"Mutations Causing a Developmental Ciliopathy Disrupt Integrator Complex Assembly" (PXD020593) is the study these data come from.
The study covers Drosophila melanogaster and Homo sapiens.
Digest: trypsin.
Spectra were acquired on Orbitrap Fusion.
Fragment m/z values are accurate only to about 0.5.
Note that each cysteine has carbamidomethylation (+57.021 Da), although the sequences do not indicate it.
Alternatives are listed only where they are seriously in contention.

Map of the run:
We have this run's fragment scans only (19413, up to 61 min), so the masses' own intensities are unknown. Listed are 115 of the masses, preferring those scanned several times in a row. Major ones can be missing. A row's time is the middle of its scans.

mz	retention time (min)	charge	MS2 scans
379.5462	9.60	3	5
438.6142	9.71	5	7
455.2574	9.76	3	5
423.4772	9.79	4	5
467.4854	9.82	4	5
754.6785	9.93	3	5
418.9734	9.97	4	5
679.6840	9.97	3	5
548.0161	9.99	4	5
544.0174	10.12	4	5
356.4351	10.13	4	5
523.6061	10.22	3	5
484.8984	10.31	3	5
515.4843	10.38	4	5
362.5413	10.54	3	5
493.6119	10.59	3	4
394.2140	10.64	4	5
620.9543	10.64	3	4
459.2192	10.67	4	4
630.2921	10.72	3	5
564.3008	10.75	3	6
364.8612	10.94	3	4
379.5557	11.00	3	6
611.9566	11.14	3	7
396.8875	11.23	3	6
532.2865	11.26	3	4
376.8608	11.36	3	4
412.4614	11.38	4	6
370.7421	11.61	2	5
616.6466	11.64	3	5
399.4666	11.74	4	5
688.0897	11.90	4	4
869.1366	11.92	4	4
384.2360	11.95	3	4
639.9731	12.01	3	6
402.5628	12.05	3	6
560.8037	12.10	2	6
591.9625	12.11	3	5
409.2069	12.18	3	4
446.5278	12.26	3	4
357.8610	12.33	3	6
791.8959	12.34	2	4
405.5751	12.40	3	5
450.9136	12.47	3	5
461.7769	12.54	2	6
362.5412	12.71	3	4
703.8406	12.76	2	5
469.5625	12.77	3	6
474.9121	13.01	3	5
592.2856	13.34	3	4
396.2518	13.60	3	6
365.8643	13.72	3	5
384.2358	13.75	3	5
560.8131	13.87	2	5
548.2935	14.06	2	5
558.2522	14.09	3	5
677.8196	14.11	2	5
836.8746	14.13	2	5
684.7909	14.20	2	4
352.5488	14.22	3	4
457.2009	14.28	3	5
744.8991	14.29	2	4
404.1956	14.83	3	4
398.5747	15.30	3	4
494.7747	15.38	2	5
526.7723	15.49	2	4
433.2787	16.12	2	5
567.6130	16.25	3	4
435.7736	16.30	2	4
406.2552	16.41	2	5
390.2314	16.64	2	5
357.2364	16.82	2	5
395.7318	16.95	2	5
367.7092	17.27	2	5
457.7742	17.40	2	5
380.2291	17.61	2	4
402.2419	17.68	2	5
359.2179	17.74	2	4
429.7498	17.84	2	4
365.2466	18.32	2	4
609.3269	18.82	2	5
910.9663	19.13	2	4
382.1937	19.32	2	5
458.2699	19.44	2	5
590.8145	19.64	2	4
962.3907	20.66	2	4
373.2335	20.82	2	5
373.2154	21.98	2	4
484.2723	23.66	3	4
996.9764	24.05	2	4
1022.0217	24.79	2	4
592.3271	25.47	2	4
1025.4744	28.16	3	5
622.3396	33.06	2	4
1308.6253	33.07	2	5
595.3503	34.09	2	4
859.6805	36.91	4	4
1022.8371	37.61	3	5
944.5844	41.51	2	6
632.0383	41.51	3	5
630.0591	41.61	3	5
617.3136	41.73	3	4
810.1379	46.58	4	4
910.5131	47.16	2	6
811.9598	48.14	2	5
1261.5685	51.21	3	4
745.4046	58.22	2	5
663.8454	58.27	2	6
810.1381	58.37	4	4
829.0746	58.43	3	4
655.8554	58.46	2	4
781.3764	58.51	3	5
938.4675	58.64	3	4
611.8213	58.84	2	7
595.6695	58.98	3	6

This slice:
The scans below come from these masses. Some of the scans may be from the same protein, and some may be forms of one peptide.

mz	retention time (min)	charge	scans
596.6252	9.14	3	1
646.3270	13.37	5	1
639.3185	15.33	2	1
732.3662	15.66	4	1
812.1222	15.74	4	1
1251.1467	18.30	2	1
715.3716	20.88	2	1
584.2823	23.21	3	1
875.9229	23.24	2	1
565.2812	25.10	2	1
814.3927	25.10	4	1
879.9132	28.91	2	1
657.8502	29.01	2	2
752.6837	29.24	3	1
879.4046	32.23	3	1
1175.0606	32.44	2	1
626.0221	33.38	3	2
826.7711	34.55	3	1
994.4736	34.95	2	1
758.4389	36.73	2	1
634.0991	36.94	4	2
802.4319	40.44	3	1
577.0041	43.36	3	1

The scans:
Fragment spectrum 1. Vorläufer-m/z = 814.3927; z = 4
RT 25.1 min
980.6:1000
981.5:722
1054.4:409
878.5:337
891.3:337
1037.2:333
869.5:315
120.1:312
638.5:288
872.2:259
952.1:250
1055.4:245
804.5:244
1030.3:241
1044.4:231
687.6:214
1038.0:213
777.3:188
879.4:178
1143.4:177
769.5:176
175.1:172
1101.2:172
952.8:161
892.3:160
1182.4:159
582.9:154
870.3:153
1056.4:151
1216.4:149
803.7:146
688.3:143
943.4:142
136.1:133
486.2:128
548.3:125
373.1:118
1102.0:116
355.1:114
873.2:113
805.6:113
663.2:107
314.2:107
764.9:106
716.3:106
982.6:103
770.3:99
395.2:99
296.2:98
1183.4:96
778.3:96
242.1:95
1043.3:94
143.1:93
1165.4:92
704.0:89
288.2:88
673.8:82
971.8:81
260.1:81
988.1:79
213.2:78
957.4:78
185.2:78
Fragment ions:
120.1 → immonium F
136.1 → immonium Y
175.1 → y1
260.1 → b5 2+
288.2 → y2
548.3 → y4
638.5 → b12 2+
663.2 → y5
769.5 → b14 2+
777.3 → y6
778.3 → y6 M+1
869.5 → b16-H2O 2+
878.5 → b16 2+
891.3 → y7
892.3 → y7 M+1
952.1 → b17 2+
980.6 → b18 2+
1037.2 → b19 2+
1054.4 → y8
1055.4 → y8 M+1
1101.2 → b20 2+
1165.4 → y9-NH3
1182.4 → y9
1183.4 → y9 M+1
Proposed sequence: APRPPPPPAQHEVYSMFGIQYNNDEMIR [99%]

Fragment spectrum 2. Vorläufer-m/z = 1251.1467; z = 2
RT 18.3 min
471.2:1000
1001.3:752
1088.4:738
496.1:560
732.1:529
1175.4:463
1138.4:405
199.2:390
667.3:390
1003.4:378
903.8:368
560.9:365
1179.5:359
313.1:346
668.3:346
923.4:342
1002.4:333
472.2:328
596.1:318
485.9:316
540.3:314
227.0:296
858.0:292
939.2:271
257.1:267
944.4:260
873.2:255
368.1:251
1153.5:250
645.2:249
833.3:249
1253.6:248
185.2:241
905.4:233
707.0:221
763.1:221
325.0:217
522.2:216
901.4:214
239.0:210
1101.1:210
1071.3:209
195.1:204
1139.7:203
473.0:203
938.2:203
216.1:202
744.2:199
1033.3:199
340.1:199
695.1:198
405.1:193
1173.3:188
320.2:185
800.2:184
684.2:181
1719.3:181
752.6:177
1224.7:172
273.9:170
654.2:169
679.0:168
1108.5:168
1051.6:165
Fragment ions:
227.0 → b2
340.1 → b3
471.2 → y4
472.2 → y4 M+1
522.2 → b5-NH3
645.2 → y6
667.3 → b6
732.1 → y7
833.3 → y8
905.4 → b8-H2O
923.4 → b8
1001.3 → y10
1002.4 → y10 M+1
1033.3 → b9-H2O
1051.6 → b9
1088.4 → y11
1138.4 → b10
1175.4 → y12
Proposed sequence: LLLAQQQQQSTSSSPATSSSPVQK [99%]

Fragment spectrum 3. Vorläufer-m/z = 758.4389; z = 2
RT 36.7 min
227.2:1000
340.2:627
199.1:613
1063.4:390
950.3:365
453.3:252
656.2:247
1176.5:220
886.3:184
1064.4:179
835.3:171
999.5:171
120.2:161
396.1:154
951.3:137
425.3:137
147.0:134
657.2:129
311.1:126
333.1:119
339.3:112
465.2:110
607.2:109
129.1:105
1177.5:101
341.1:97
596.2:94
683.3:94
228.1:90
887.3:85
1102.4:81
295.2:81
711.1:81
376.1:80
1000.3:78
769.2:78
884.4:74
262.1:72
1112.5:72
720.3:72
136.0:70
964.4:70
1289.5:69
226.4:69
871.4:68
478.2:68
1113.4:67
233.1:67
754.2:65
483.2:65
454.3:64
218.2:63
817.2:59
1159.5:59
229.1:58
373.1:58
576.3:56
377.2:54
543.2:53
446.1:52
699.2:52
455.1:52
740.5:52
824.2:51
Fragment ions:
147.0 → y1
199.1 → a2
218.2 → y2
227.2 → b2
340.2 → b3
425.3 → a4
453.3 → b4
454.3 → b4 M+1
478.2 → y4
607.2 → y5
720.3 → y6
835.3 → y7
950.3 → y8
951.3 → y8 M+1
1063.4 → y9
1064.4 → y9 M+1
1159.5 → y10-NH3
1176.5 → y10
1177.5 → y10 M+1
1289.5 → y11
Proposed sequence: LLLLIDDIEM[Oxidation]IAK [99%]

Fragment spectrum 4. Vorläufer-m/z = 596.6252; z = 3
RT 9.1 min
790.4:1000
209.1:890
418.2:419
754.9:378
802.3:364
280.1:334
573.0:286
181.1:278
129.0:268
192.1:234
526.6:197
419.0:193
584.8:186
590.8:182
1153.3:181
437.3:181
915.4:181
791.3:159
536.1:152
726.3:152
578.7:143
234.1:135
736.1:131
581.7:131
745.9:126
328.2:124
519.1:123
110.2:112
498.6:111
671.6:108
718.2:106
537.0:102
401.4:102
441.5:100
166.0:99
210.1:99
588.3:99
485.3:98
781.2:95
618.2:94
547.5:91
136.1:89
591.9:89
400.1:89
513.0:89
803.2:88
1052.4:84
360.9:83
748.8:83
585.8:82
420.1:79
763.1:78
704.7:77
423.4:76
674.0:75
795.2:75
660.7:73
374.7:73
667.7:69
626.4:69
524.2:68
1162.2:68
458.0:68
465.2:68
Fragment ions:
129.0 → y1-H2O
181.1 → a2
209.1 → b2
234.1 → y2
280.1 → b3
418.2 → y4
437.3 → b9 2+
458.0 → y8 2+
465.2 → b5
519.1 → b15 3+ or b6-NH3
536.1 → b6
573.0 → y16 3+
590.8 → precursor-H2O 3+
726.3 → y13 2+
745.9 → y14-H2O 2+
754.9 → y14 2+
790.4 → y15 2+
802.3 → y7
803.2 → y7 M+1
915.4 → y8
1052.4 → y9
Proposed sequence: AHAGQAVTHISCHPSSK [99%]

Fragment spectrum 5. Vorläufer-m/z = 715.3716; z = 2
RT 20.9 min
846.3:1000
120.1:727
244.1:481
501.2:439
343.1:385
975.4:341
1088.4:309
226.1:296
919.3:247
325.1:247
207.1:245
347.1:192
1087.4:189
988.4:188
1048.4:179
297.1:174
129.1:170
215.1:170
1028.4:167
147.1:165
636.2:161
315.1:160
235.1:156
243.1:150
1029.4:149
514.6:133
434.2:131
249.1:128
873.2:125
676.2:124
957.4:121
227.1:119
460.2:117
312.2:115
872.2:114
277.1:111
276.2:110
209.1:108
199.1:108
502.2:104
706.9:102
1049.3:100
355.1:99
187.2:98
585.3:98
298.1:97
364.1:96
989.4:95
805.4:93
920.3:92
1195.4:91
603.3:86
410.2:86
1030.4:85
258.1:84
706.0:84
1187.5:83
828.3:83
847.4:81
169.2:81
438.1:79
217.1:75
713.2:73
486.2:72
Fragment ions:
129.1 → y1-H2O
147.1 → y1
187.2 → b2
226.1 → b3-H2O
244.1 → b3
258.1 → y2-H2O
276.2 → y2
315.1 → a4
325.1 → b4-H2O
343.1 → b4
501.2 → y4
502.2 → y4 M+1
713.2 → y6
988.4 → y8
989.4 → y8 M+1
1087.4 → y9
Proposed sequence: VSGVVDCVLPQEK [99%]

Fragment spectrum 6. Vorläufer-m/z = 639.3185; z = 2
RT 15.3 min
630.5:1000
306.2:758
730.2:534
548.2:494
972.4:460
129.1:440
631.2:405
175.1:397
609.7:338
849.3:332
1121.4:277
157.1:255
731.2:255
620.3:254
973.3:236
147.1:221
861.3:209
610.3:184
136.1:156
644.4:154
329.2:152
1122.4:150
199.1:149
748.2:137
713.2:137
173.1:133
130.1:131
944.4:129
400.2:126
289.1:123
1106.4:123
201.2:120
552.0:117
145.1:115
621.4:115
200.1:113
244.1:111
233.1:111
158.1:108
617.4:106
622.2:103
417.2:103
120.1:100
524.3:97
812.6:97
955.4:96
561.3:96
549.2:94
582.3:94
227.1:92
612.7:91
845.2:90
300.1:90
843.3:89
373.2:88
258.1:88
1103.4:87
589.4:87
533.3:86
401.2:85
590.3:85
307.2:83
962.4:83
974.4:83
Fragment ions:
129.1 → a1
136.1 → immonium Y
157.1 → y1-H2O
175.1 → y1
289.1 → y2-NH3
306.2 → y2
400.2 → b3-NH3
417.2 → b3
548.2 → y4
549.2 → y4 M+1
561.3 → y9 2+
630.5 → precursor-H2O 2+
631.2 → precursor-NH3 2+
713.2 → b6-NH3
730.2 → b6
731.2 → b6 M+1
843.3 → b7
861.3 → y7
944.4 → a8
955.4 → b8-NH3
972.4 → b8
973.3 → b8 M+1
1103.4 → b9
1121.4 → y9
1122.4 → y9 M+1
Proposed sequence: RPYPTDIEMR [98%]

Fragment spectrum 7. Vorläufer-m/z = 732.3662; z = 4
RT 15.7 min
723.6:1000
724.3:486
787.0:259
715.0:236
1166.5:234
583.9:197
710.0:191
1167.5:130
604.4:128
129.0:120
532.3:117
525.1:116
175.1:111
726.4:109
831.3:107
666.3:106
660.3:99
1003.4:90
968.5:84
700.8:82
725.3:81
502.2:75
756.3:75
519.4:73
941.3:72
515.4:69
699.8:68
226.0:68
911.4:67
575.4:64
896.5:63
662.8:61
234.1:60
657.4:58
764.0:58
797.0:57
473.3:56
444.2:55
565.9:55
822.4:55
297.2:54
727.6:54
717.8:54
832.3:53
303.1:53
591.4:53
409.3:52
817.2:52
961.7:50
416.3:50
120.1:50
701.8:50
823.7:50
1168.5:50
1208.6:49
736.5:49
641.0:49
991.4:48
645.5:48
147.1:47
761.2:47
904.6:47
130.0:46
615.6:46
Fragment ions:
129.0 → y1-H2O
147.1 → y1
583.9 → y11 2+
666.3 → b13 2+
700.8 → b14-H2O 2+
710.0 → b14 2+
756.3 → y7
787.0 → b16-H2O 2+
817.2 → b8
831.3 → b17 2+
941.3 → y9
1166.5 → y11
1167.5 → y11 M+1
Proposed sequence: HQGDGNAHIVTSNSATAVPQANPQTSPVK [90%]

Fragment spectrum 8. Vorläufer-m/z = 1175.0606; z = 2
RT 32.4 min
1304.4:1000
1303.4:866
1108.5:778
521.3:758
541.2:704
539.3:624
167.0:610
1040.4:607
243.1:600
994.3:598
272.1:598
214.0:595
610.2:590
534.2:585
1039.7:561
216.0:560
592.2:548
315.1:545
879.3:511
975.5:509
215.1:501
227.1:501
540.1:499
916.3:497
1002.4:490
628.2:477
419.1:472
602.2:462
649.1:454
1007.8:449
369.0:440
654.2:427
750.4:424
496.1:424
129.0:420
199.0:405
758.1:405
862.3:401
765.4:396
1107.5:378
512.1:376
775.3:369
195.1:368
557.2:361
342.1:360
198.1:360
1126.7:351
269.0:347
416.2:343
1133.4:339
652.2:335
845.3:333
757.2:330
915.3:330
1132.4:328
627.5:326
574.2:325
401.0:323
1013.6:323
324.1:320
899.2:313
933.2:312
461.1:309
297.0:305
Fragment ions:
129.0 → y1-H2O
243.1 → b2
324.1 → b3-H2O
342.1 → b3
419.1 → y5
534.2 → y6
557.2 → b5
628.2 → b6
649.1 → y7
652.2 → y13 2+
775.3 → b7
845.3 → b8-NH3
862.3 → b8
879.3 → y9
916.3 → b9-NH3
994.3 → y10
1107.5 → y11
1303.4 → y13
Proposed sequence: EIVNTAFSALPVLDDDDDSGGAK [99%]

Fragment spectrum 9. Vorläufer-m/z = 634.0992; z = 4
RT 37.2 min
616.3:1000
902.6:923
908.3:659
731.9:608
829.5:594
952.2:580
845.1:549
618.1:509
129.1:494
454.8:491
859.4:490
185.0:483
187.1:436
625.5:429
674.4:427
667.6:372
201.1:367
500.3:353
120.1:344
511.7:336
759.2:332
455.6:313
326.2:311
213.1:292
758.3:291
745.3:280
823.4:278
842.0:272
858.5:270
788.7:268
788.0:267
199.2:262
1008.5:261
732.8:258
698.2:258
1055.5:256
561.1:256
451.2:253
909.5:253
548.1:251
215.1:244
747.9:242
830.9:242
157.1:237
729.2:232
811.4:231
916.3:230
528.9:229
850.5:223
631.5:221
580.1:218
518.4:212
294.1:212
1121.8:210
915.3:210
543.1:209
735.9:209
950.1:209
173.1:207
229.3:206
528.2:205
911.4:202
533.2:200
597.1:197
Fragment ions:
120.1 → immonium F
129.1 → y1-H2O
173.1 → a2
201.1 → b2
500.3 → b5-H2O
511.7 → y8 2+
518.4 → b5
618.1 → y10 2+
631.5 → b6
674.4 → y11 2+
731.9 → y12 2+
788.7 → y13 2+
823.4 → y6
845.1 → y14 2+
902.6 → y15 2+
952.2 → y16 2+
1008.5 → y17 2+
1121.8 → y9
Proposed sequence: ISSTELVDLLDLLVAKDEEFRK [99%]

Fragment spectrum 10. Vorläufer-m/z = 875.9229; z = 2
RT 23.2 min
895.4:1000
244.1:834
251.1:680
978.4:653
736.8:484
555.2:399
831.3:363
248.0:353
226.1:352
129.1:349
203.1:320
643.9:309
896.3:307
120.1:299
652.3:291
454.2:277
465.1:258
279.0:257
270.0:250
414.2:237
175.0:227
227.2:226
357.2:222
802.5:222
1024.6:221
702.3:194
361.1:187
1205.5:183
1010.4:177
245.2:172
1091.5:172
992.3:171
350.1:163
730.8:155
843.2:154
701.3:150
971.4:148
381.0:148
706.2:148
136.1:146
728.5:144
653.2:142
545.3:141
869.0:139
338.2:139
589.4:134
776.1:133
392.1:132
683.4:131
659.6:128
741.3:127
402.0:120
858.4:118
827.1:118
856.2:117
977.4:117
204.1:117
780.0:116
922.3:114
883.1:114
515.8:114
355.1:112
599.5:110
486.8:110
Fragment ions:
129.1 → y1-H2O
226.1 → y2-H2O
244.1 → y2
251.1 → a2
279.0 → b2
350.1 → b3
357.2 → y3
454.2 → y4
465.1 → b4
555.2 → y5
643.9 → y11 2+
652.3 → y6-H2O
653.2 → y6-H2O M+1
701.3 → y12 2+
736.8 → y13 2+
741.3 → b6
802.5 → y14 2+
856.2 → b7
895.4 → y8
896.3 → y8 M+1
1010.4 → y9
Proposed sequence: FMADFEDPKDTPLPK [99%]

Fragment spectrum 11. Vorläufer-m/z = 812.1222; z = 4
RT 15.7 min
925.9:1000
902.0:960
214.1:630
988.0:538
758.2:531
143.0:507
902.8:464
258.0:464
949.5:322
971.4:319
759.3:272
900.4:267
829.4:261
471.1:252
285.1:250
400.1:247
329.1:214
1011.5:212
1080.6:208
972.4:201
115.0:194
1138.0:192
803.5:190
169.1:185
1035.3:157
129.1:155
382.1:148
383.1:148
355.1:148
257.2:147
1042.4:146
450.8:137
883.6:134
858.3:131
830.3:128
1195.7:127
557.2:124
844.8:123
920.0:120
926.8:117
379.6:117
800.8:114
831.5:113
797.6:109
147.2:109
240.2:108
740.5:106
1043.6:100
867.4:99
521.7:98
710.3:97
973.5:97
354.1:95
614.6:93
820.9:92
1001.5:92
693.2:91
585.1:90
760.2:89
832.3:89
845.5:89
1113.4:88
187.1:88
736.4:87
Fragment ions: none made
Proposed sequence: none found

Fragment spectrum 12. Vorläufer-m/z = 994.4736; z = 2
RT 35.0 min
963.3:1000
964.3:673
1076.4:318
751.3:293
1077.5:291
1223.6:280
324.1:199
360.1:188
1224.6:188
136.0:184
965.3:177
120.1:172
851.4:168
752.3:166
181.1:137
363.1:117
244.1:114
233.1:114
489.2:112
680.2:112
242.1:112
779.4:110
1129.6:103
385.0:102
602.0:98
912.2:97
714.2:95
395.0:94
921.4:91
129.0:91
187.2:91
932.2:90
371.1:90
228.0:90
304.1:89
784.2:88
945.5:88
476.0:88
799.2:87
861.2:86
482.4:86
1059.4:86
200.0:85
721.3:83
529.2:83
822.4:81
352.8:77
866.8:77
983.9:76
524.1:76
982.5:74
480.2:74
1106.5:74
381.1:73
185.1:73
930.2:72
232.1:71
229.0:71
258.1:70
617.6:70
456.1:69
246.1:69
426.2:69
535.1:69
Fragment ions:
120.1 → immonium F
232.1 → y2
324.1 → b2
363.1 → y3
395.0 → b3
476.0 → y4
482.4 → y9 2+
680.2 → y6
751.3 → y7
752.3 → y7 M+1
912.2 → b7
963.3 → y9
964.3 → y9 M+1
1059.4 → y10-NH3
1076.4 → y10
1223.6 → y11
1224.6 → y11 M+1
Proposed sequence: YCAQELFLPDAGFIMGR [99%]

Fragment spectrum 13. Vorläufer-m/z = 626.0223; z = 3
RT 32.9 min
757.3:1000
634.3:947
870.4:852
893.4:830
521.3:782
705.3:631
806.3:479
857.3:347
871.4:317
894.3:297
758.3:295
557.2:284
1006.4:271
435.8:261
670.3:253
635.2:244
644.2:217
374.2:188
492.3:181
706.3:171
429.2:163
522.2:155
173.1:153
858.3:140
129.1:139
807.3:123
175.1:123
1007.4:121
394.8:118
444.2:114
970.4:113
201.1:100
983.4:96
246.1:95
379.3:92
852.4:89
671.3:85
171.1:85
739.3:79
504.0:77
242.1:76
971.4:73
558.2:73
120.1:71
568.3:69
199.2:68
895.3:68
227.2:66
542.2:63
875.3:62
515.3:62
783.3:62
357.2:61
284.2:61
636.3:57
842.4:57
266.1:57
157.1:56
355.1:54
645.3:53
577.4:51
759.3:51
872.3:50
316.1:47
Fragment ions:
120.1 → immonium F
173.1 → a2
175.1 → y1
201.1 → b2
246.1 → y2
357.2 → y3-NH3
374.2 → y3
379.3 → b7 2+
435.8 → b8 2+
444.2 → b4
492.3 → b9 2+
515.3 → b5
521.3 → y4
522.2 → y4 M+1
577.4 → b11-H2O 2+
634.3 → y5
635.2 → y5 M+1
644.2 → b6
645.3 → b6 M+1
705.3 → y6
706.3 → y6 M+1
739.3 → b7-H2O
757.3 → b7
758.3 → b7 M+1
806.3 → y7
807.3 → y7 M+1
852.4 → b8-H2O
870.4 → b8
871.4 → b8 M+1
893.4 → y8
894.3 → y8 M+1
983.4 → b9
1006.4 → y9
1007.4 → y9 M+1
Proposed sequence: SLKDAELILSTAIFQAR [99%]

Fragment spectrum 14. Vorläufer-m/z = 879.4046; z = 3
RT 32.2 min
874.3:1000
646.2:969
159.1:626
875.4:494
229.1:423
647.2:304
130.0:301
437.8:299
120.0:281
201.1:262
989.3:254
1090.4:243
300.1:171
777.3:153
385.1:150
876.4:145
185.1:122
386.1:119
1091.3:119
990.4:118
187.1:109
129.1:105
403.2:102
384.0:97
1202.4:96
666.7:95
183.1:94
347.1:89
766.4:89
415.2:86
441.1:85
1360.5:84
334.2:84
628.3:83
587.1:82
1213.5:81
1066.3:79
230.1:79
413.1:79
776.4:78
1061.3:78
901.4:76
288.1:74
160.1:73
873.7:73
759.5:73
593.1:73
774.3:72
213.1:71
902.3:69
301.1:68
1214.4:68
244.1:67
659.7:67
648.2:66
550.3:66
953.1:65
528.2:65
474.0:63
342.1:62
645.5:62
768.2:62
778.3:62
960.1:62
Fragment ions:
120.0 → immonium F
129.1 → y1-H2O
130.0 → y1-NH3
159.1 → immonium W
201.1 → a2
229.1 → b2
300.1 → b3
347.1 → y3
415.2 → b4
437.8 → y8 2+
587.1 → b6
628.3 → y6-H2O
646.2 → y6
647.2 → y6 M+1
777.3 → y7
778.3 → y7 M+1
874.3 → y8
875.4 → y8 M+1
989.3 → y9
990.4 → y9 M+1
1066.3 → b10
1090.4 → y10
1091.3 → y10 M+1
1202.4 → b21 2+
1213.5 → b11
1214.4 → b11 M+1
1360.5 → b12
Proposed sequence: IDADTALNHDFFWTDPMPSDLSK [99%]

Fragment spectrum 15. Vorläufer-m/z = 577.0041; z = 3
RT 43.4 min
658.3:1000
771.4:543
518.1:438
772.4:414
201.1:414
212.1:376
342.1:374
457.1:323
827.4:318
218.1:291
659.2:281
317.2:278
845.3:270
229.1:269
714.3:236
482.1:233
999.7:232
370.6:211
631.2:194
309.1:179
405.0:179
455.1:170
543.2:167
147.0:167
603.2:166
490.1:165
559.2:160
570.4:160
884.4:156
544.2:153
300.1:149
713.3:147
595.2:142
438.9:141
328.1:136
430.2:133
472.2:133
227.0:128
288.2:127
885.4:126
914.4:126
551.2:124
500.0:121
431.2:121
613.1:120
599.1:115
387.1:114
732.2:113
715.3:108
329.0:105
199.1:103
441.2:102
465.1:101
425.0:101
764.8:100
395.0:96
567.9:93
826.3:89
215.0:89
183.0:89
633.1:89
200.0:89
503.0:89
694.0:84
Against scan 9, this peptide measures about 804.38 Da lighter. Shared peaks include scan 9's b2, b5 and b6. Moved by the same mass: scan 9's y9 to 317.2 (y3 here).
Fragment ions:
147.0 → y1
183.0 → b2-H2O
201.1 → b2
218.1 → y2
300.1 → y3-NH3
317.2 → y3
430.2 → y4
518.1 → b5
543.2 → y5
603.2 → a6
631.2 → b6
658.3 → y6
659.2 → y6 M+1
764.8 → y14 2+
771.4 → y7
845.3 → b8
884.4 → y8
Proposed sequence: ISSTELVDLLDLLVAK [99%]

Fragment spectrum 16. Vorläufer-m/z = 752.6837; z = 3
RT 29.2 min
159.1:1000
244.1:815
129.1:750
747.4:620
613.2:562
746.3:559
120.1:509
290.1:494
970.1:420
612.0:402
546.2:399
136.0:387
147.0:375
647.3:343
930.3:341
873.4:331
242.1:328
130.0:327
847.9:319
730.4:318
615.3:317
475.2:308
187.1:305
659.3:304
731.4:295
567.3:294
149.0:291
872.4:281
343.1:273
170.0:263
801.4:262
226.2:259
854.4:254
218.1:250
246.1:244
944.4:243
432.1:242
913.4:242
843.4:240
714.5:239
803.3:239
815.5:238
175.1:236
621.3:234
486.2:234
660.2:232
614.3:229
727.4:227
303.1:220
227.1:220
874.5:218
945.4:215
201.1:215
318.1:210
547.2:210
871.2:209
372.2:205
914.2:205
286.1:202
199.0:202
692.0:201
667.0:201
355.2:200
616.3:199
Fragment ions:
120.1 → immonium F
129.1 → y1-H2O
136.0 → immonium Y
147.0 → y1
159.1 → immonium W
187.1 → y3 2+
226.2 → y2-H2O
244.1 → y2
290.1 → a2
318.1 → b2
355.2 → y3-H2O
432.1 → b3
486.2 → y4
692.0 → b11 2+
746.3 → y6
847.9 → y14 2+
913.4 → y15 2+
970.1 → y16 2+
Proposed sequence: WMNMGFEEDELKPYIEPK [99%]

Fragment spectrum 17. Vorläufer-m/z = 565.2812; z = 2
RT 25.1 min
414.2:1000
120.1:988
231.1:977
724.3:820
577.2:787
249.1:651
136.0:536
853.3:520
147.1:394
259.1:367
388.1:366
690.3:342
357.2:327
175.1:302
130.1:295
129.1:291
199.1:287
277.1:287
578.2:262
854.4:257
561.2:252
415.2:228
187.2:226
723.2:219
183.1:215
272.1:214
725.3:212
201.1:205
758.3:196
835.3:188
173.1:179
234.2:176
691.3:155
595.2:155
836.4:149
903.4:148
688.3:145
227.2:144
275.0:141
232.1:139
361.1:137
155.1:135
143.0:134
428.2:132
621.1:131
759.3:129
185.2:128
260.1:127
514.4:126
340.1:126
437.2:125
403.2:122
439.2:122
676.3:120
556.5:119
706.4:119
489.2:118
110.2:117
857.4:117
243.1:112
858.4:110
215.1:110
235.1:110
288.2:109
Fragment ions:
120.1 → immonium F
129.1 → y1-H2O
130.1 → y1-NH3
136.0 → immonium Y
147.1 → y1
243.1 → y2-NH3
249.1 → a2
259.1 → b2-H2O
277.1 → b2
340.1 → y3-NH3
357.2 → y3
388.1 → b3-H2O
414.2 → y4
415.2 → y4 M+1
556.5 → precursor-H2O 2+
577.2 → y5
578.2 → y5 M+1
688.3 → a5
724.3 → y6
725.3 → y6 M+1
853.3 → y7
854.4 → y7 M+1
Proposed sequence: EFEFYGPIK [99%]

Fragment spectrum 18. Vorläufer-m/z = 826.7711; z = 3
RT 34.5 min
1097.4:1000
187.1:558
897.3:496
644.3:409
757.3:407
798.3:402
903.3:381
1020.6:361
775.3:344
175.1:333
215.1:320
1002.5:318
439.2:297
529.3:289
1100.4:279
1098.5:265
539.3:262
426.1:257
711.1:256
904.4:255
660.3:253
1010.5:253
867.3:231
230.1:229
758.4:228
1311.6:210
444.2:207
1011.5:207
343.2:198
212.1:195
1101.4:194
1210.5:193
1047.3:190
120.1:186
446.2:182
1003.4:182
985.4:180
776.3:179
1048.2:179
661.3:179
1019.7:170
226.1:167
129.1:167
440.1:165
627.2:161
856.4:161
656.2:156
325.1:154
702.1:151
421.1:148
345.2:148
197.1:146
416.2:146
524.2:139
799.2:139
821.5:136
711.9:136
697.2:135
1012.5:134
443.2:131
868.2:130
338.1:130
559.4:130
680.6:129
Fragment ions:
175.1 → y1
416.2 → y3
529.3 → y4
627.2 → y5-NH3
644.3 → y5
656.2 → b5
757.3 → y6
758.4 → y6 M+1
856.4 → y7
867.3 → b7
868.2 → b7 M+1
985.4 → y8
1100.4 → y9
Proposed sequence: IYNHQPNPTLSIDEVLDILQR [99%]

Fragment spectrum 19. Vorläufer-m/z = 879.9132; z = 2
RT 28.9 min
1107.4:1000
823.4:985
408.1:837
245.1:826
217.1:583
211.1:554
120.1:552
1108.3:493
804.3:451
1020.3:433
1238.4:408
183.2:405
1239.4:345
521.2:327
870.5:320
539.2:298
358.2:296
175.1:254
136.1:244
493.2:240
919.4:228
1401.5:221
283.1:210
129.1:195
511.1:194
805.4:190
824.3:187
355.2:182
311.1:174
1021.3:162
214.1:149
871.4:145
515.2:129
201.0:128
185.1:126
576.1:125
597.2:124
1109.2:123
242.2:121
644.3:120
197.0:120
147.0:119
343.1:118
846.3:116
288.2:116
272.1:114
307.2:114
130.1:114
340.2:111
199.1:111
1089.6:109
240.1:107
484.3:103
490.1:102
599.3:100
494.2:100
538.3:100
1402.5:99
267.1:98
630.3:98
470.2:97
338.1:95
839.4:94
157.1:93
Fragment ions:
120.1 → immonium F
136.1 → immonium Y
157.1 → y1-H2O
175.1 → y1
183.2 → a2
211.1 → b2
288.2 → y2
340.2 → b3-H2O
358.2 → b3
493.2 → a4
515.2 → y4
521.2 → b4
644.3 → y5
804.3 → y6
805.4 → y6 M+1
823.4 → y13 2+
870.5 → precursor-H2O 2+
919.4 → y7
1020.3 → y8
1021.3 → y8 M+1
1107.4 → y9
1108.3 → y9 M+1
1238.4 → y10
1239.4 → y10 M+1
1401.5 → y11
1402.5 → y11 M+1
Proposed sequence: IPFYMSTDCENLLR [99%]

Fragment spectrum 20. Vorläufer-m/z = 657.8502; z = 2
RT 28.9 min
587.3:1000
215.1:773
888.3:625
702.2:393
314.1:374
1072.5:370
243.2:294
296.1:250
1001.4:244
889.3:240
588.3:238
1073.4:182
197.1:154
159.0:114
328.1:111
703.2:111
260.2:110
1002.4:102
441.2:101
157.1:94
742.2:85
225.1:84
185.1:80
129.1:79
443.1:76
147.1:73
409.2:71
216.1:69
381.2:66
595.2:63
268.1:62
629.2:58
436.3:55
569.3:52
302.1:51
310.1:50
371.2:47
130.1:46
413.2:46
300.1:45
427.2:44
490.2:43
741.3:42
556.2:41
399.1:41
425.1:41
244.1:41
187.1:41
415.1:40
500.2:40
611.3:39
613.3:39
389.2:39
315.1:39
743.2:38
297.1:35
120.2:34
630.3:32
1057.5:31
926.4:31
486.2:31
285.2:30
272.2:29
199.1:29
Fragment ions:
129.1 → y1-H2O
147.1 → y1
159.0 → immonium W
215.1 → a2
225.1 → b2-H2O
243.2 → b2 or y2-NH3
260.2 → y2
296.1 → b3-H2O
314.1 → b3
371.2 → y3-H2O
389.2 → y3
399.1 → a4
409.2 → b4-H2O
427.2 → b4
490.2 → y4
569.3 → y5-H2O
587.3 → y5
588.3 → y5 M+1
595.2 → b5-H2O
613.3 → b5
702.2 → y6
703.2 → y6 M+1
888.3 → y7
889.3 → y7 M+1
926.4 → b8
1001.4 → y8
1002.4 → y8 M+1
1072.5 → y9
1073.4 → y9 M+1
Proposed sequence: EIALWDPTEIK [99%]

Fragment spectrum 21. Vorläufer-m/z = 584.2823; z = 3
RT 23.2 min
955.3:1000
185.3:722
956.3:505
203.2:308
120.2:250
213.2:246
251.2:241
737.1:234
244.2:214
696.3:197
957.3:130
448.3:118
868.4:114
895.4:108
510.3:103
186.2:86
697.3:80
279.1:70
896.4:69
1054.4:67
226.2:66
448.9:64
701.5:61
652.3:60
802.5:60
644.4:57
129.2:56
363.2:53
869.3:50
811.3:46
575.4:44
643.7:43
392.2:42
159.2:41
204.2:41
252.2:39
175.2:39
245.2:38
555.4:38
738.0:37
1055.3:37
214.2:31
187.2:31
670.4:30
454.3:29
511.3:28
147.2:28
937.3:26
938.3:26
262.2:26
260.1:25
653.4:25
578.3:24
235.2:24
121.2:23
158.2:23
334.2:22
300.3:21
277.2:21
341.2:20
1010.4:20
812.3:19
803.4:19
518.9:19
The same neutral mass as scan 10, at another charge and at about the same time. Recurring here: scan 10's y2, y4, y5, y8, y9, y12 2+, y13 2+ and y14 2+.
Fragment ions:
120.2 → immonium F
147.2 → y1
226.2 → y2-H2O
244.2 → y2
251.2 → a2
279.1 → b2
448.3 → y8 2+
454.3 → y4
555.4 → y5
652.3 → y6-H2O
670.4 → y6
701.5 → y12 2+
737.1 → y13 2+
802.5 → y14 2+
895.4 → y8
896.4 → y8 M+1
1010.4 → y9
Proposed sequence: FMADFEDPKDTPLPK [99%]

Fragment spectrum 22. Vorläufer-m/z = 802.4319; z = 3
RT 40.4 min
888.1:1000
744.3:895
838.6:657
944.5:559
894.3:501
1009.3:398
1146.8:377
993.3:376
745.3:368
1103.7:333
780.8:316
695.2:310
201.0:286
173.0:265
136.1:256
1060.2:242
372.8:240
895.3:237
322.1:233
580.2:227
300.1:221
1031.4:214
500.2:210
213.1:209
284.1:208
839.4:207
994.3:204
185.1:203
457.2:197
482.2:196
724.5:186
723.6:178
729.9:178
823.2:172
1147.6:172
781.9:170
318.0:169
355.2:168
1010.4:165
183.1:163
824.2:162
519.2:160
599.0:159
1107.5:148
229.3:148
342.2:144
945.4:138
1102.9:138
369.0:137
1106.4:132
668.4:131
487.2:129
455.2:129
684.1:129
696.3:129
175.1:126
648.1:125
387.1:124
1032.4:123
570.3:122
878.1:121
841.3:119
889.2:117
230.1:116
Compared with scan 9, this peptide measures about 128.09 Da lighter. Shared peaks include scan 9's b2. Shifted by that mass, divided by the ion's charge: that scan's y6 to 695.2 (y5 here), y9 to 993.3 (y8 here), y13 2+ to 724.5 (y12 2+ here), y14 2+ to 780.8 (y13 2+ here), y15 2+ to 838.6 (y14 2+ here).
Fragment ions:
173.0 → a2
175.1 → y1
183.1 → b2-H2O
201.0 → b2
322.1 → y2
500.2 → b5-H2O
580.2 → y4
695.2 → y5
696.3 → y5 M+1
724.5 → y12 2+
780.8 → y13 2+
823.2 → y6
838.6 → y14 2+
888.1 → y15 2+
894.3 → y7
895.3 → y7 M+1
944.5 → y16 2+
993.3 → y8
994.3 → y8 M+1
1009.3 → y17 2+
1102.9 → y19 2+
1106.4 → y9
1146.8 → y20 2+
Proposed sequence: ISSTELVDLLDLLVAKDEEFR [99%]

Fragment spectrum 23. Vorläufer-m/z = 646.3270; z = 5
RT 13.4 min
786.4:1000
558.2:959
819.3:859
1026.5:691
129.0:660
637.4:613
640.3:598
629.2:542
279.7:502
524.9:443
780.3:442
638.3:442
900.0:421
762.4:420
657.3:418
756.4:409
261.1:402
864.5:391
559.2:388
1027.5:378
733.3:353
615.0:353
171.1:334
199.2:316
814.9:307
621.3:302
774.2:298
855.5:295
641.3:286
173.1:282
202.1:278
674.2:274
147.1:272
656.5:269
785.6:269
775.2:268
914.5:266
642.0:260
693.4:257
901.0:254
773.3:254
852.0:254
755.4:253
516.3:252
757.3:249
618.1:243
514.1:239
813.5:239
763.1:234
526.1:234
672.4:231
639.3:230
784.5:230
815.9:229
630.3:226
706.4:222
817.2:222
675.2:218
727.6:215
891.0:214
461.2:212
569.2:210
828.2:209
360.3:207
Fragment ions:
129.0 → y1-H2O
147.1 → y1
173.1 → a2
261.1 → y2
279.7 → y5 2+
360.3 → y3
461.2 → y4
516.3 → b5
558.2 → y5
559.2 → y5 M+1
629.2 → y6
630.3 → y6 M+1
674.2 → b7
733.3 → y21 3+
762.4 → y22 3+
773.3 → b8
785.6 → y8
819.3 → y24 3+
855.5 → y9-NH3 or b9-NH3
891.0 → b27 3+
1026.5 → y11
1027.5 → y11 M+1
Proposed sequence: LSSNNSAVVASSAINHHHHHTPGSGVAPTVNK [90%]

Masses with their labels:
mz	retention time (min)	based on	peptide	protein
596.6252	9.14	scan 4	AHAGQAVTHISCHPSSK	LD30439p (Q9VXW3)
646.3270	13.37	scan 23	LSSNNSAVVASSAINHHHHHTPGSGVAPTVNK	par-1
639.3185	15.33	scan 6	RPYPTDIEMR	MED4
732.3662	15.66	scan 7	HQGDGNAHIVTSNSATAVPQANPQTSPVK	E(bx)
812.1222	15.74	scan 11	unlabelled	-
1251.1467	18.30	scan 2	LLLAQQQQQSTSSSPATSSSPVQK	E(bx)
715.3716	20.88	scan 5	VSGVVDCVLPQEK	E(bx)
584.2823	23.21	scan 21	FMADFEDPKDTPLPK	snRNP-U1-70K
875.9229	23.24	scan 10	FMADFEDPKDTPLPK	snRNP-U1-70K
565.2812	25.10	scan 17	EFEFYGPIK	snRNP-U1-70K
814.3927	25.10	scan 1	APRPPPPPAQHEVYSMFGIQYNNDEMIR	MED7
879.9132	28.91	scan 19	IPFYMSTDCENLLR	par-1
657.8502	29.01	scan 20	EIALWDPTEIK	snRNP-U1-70K
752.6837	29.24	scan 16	WMNMGFEEDELKPYIEPK	par-1
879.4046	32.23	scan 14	IDADTALNHDFFWTDPMPSDLSK	Cdk9
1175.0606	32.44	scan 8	EIVNTAFSALPVLDDDDDSGGAK	MED7
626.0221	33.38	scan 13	SLKDAELILSTAIFQAR	MED4
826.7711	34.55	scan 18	IYNHQPNPTLSIDEVLDILQR	Not1
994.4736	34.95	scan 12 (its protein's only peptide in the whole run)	YCAQELFLPDAGFIMGR	Ada1-1 (or a close relative) (rests on one peptide)
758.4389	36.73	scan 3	LLLLIDDIEM[Oxidation]IAK	MED4
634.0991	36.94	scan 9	ISSTELVDLLDLLVAKDEEFRK	MED4
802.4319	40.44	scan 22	ISSTELVDLLDLLVAKDEEFR	MED4
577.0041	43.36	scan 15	ISSTELVDLLDLLVAK	MED4

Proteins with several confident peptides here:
- Scans 1 and 8: 2 peptides of Mediator of RNA polymerase II transcription subunit 7 (MED7, Q9GYV9). These scans cover residues 32-59 and 164-186 of its 220 residues.
- Scans 2, 5 and 7: 3 peptides of Nucleosome-remodeling factor subunit NURF301 (E(bx), Q9W0T1). These scans cover residues 388-400, 1703-1726 and 1970-1998 of its 2669 residues.
- Scans 3, 6, 9, 13, 15 and 22: 6 peptides of Mediator of RNA polymerase II transcription subunit 4 (MED4, Q9VS38). These scans cover residues 11-23, 33-54, 89-105 and 150-159 of its 258 residues.
- Scans 10, 17, 20 and 21: 3 peptides of U1 small nuclear ribonucleoprotein 70 kDa (snRNP-U1-70K, P17133). These scans cover residues 43-57, 84-94 and 121-129 of its 448 residues.
- Scans 16, 19 and 23: 3 peptides of MAP/microtubule affinity-regulating kinase 3 (par-1, A1ZBL9). These scans cover residues 176-207, 469-482 and 503-520 of its 1170 residues.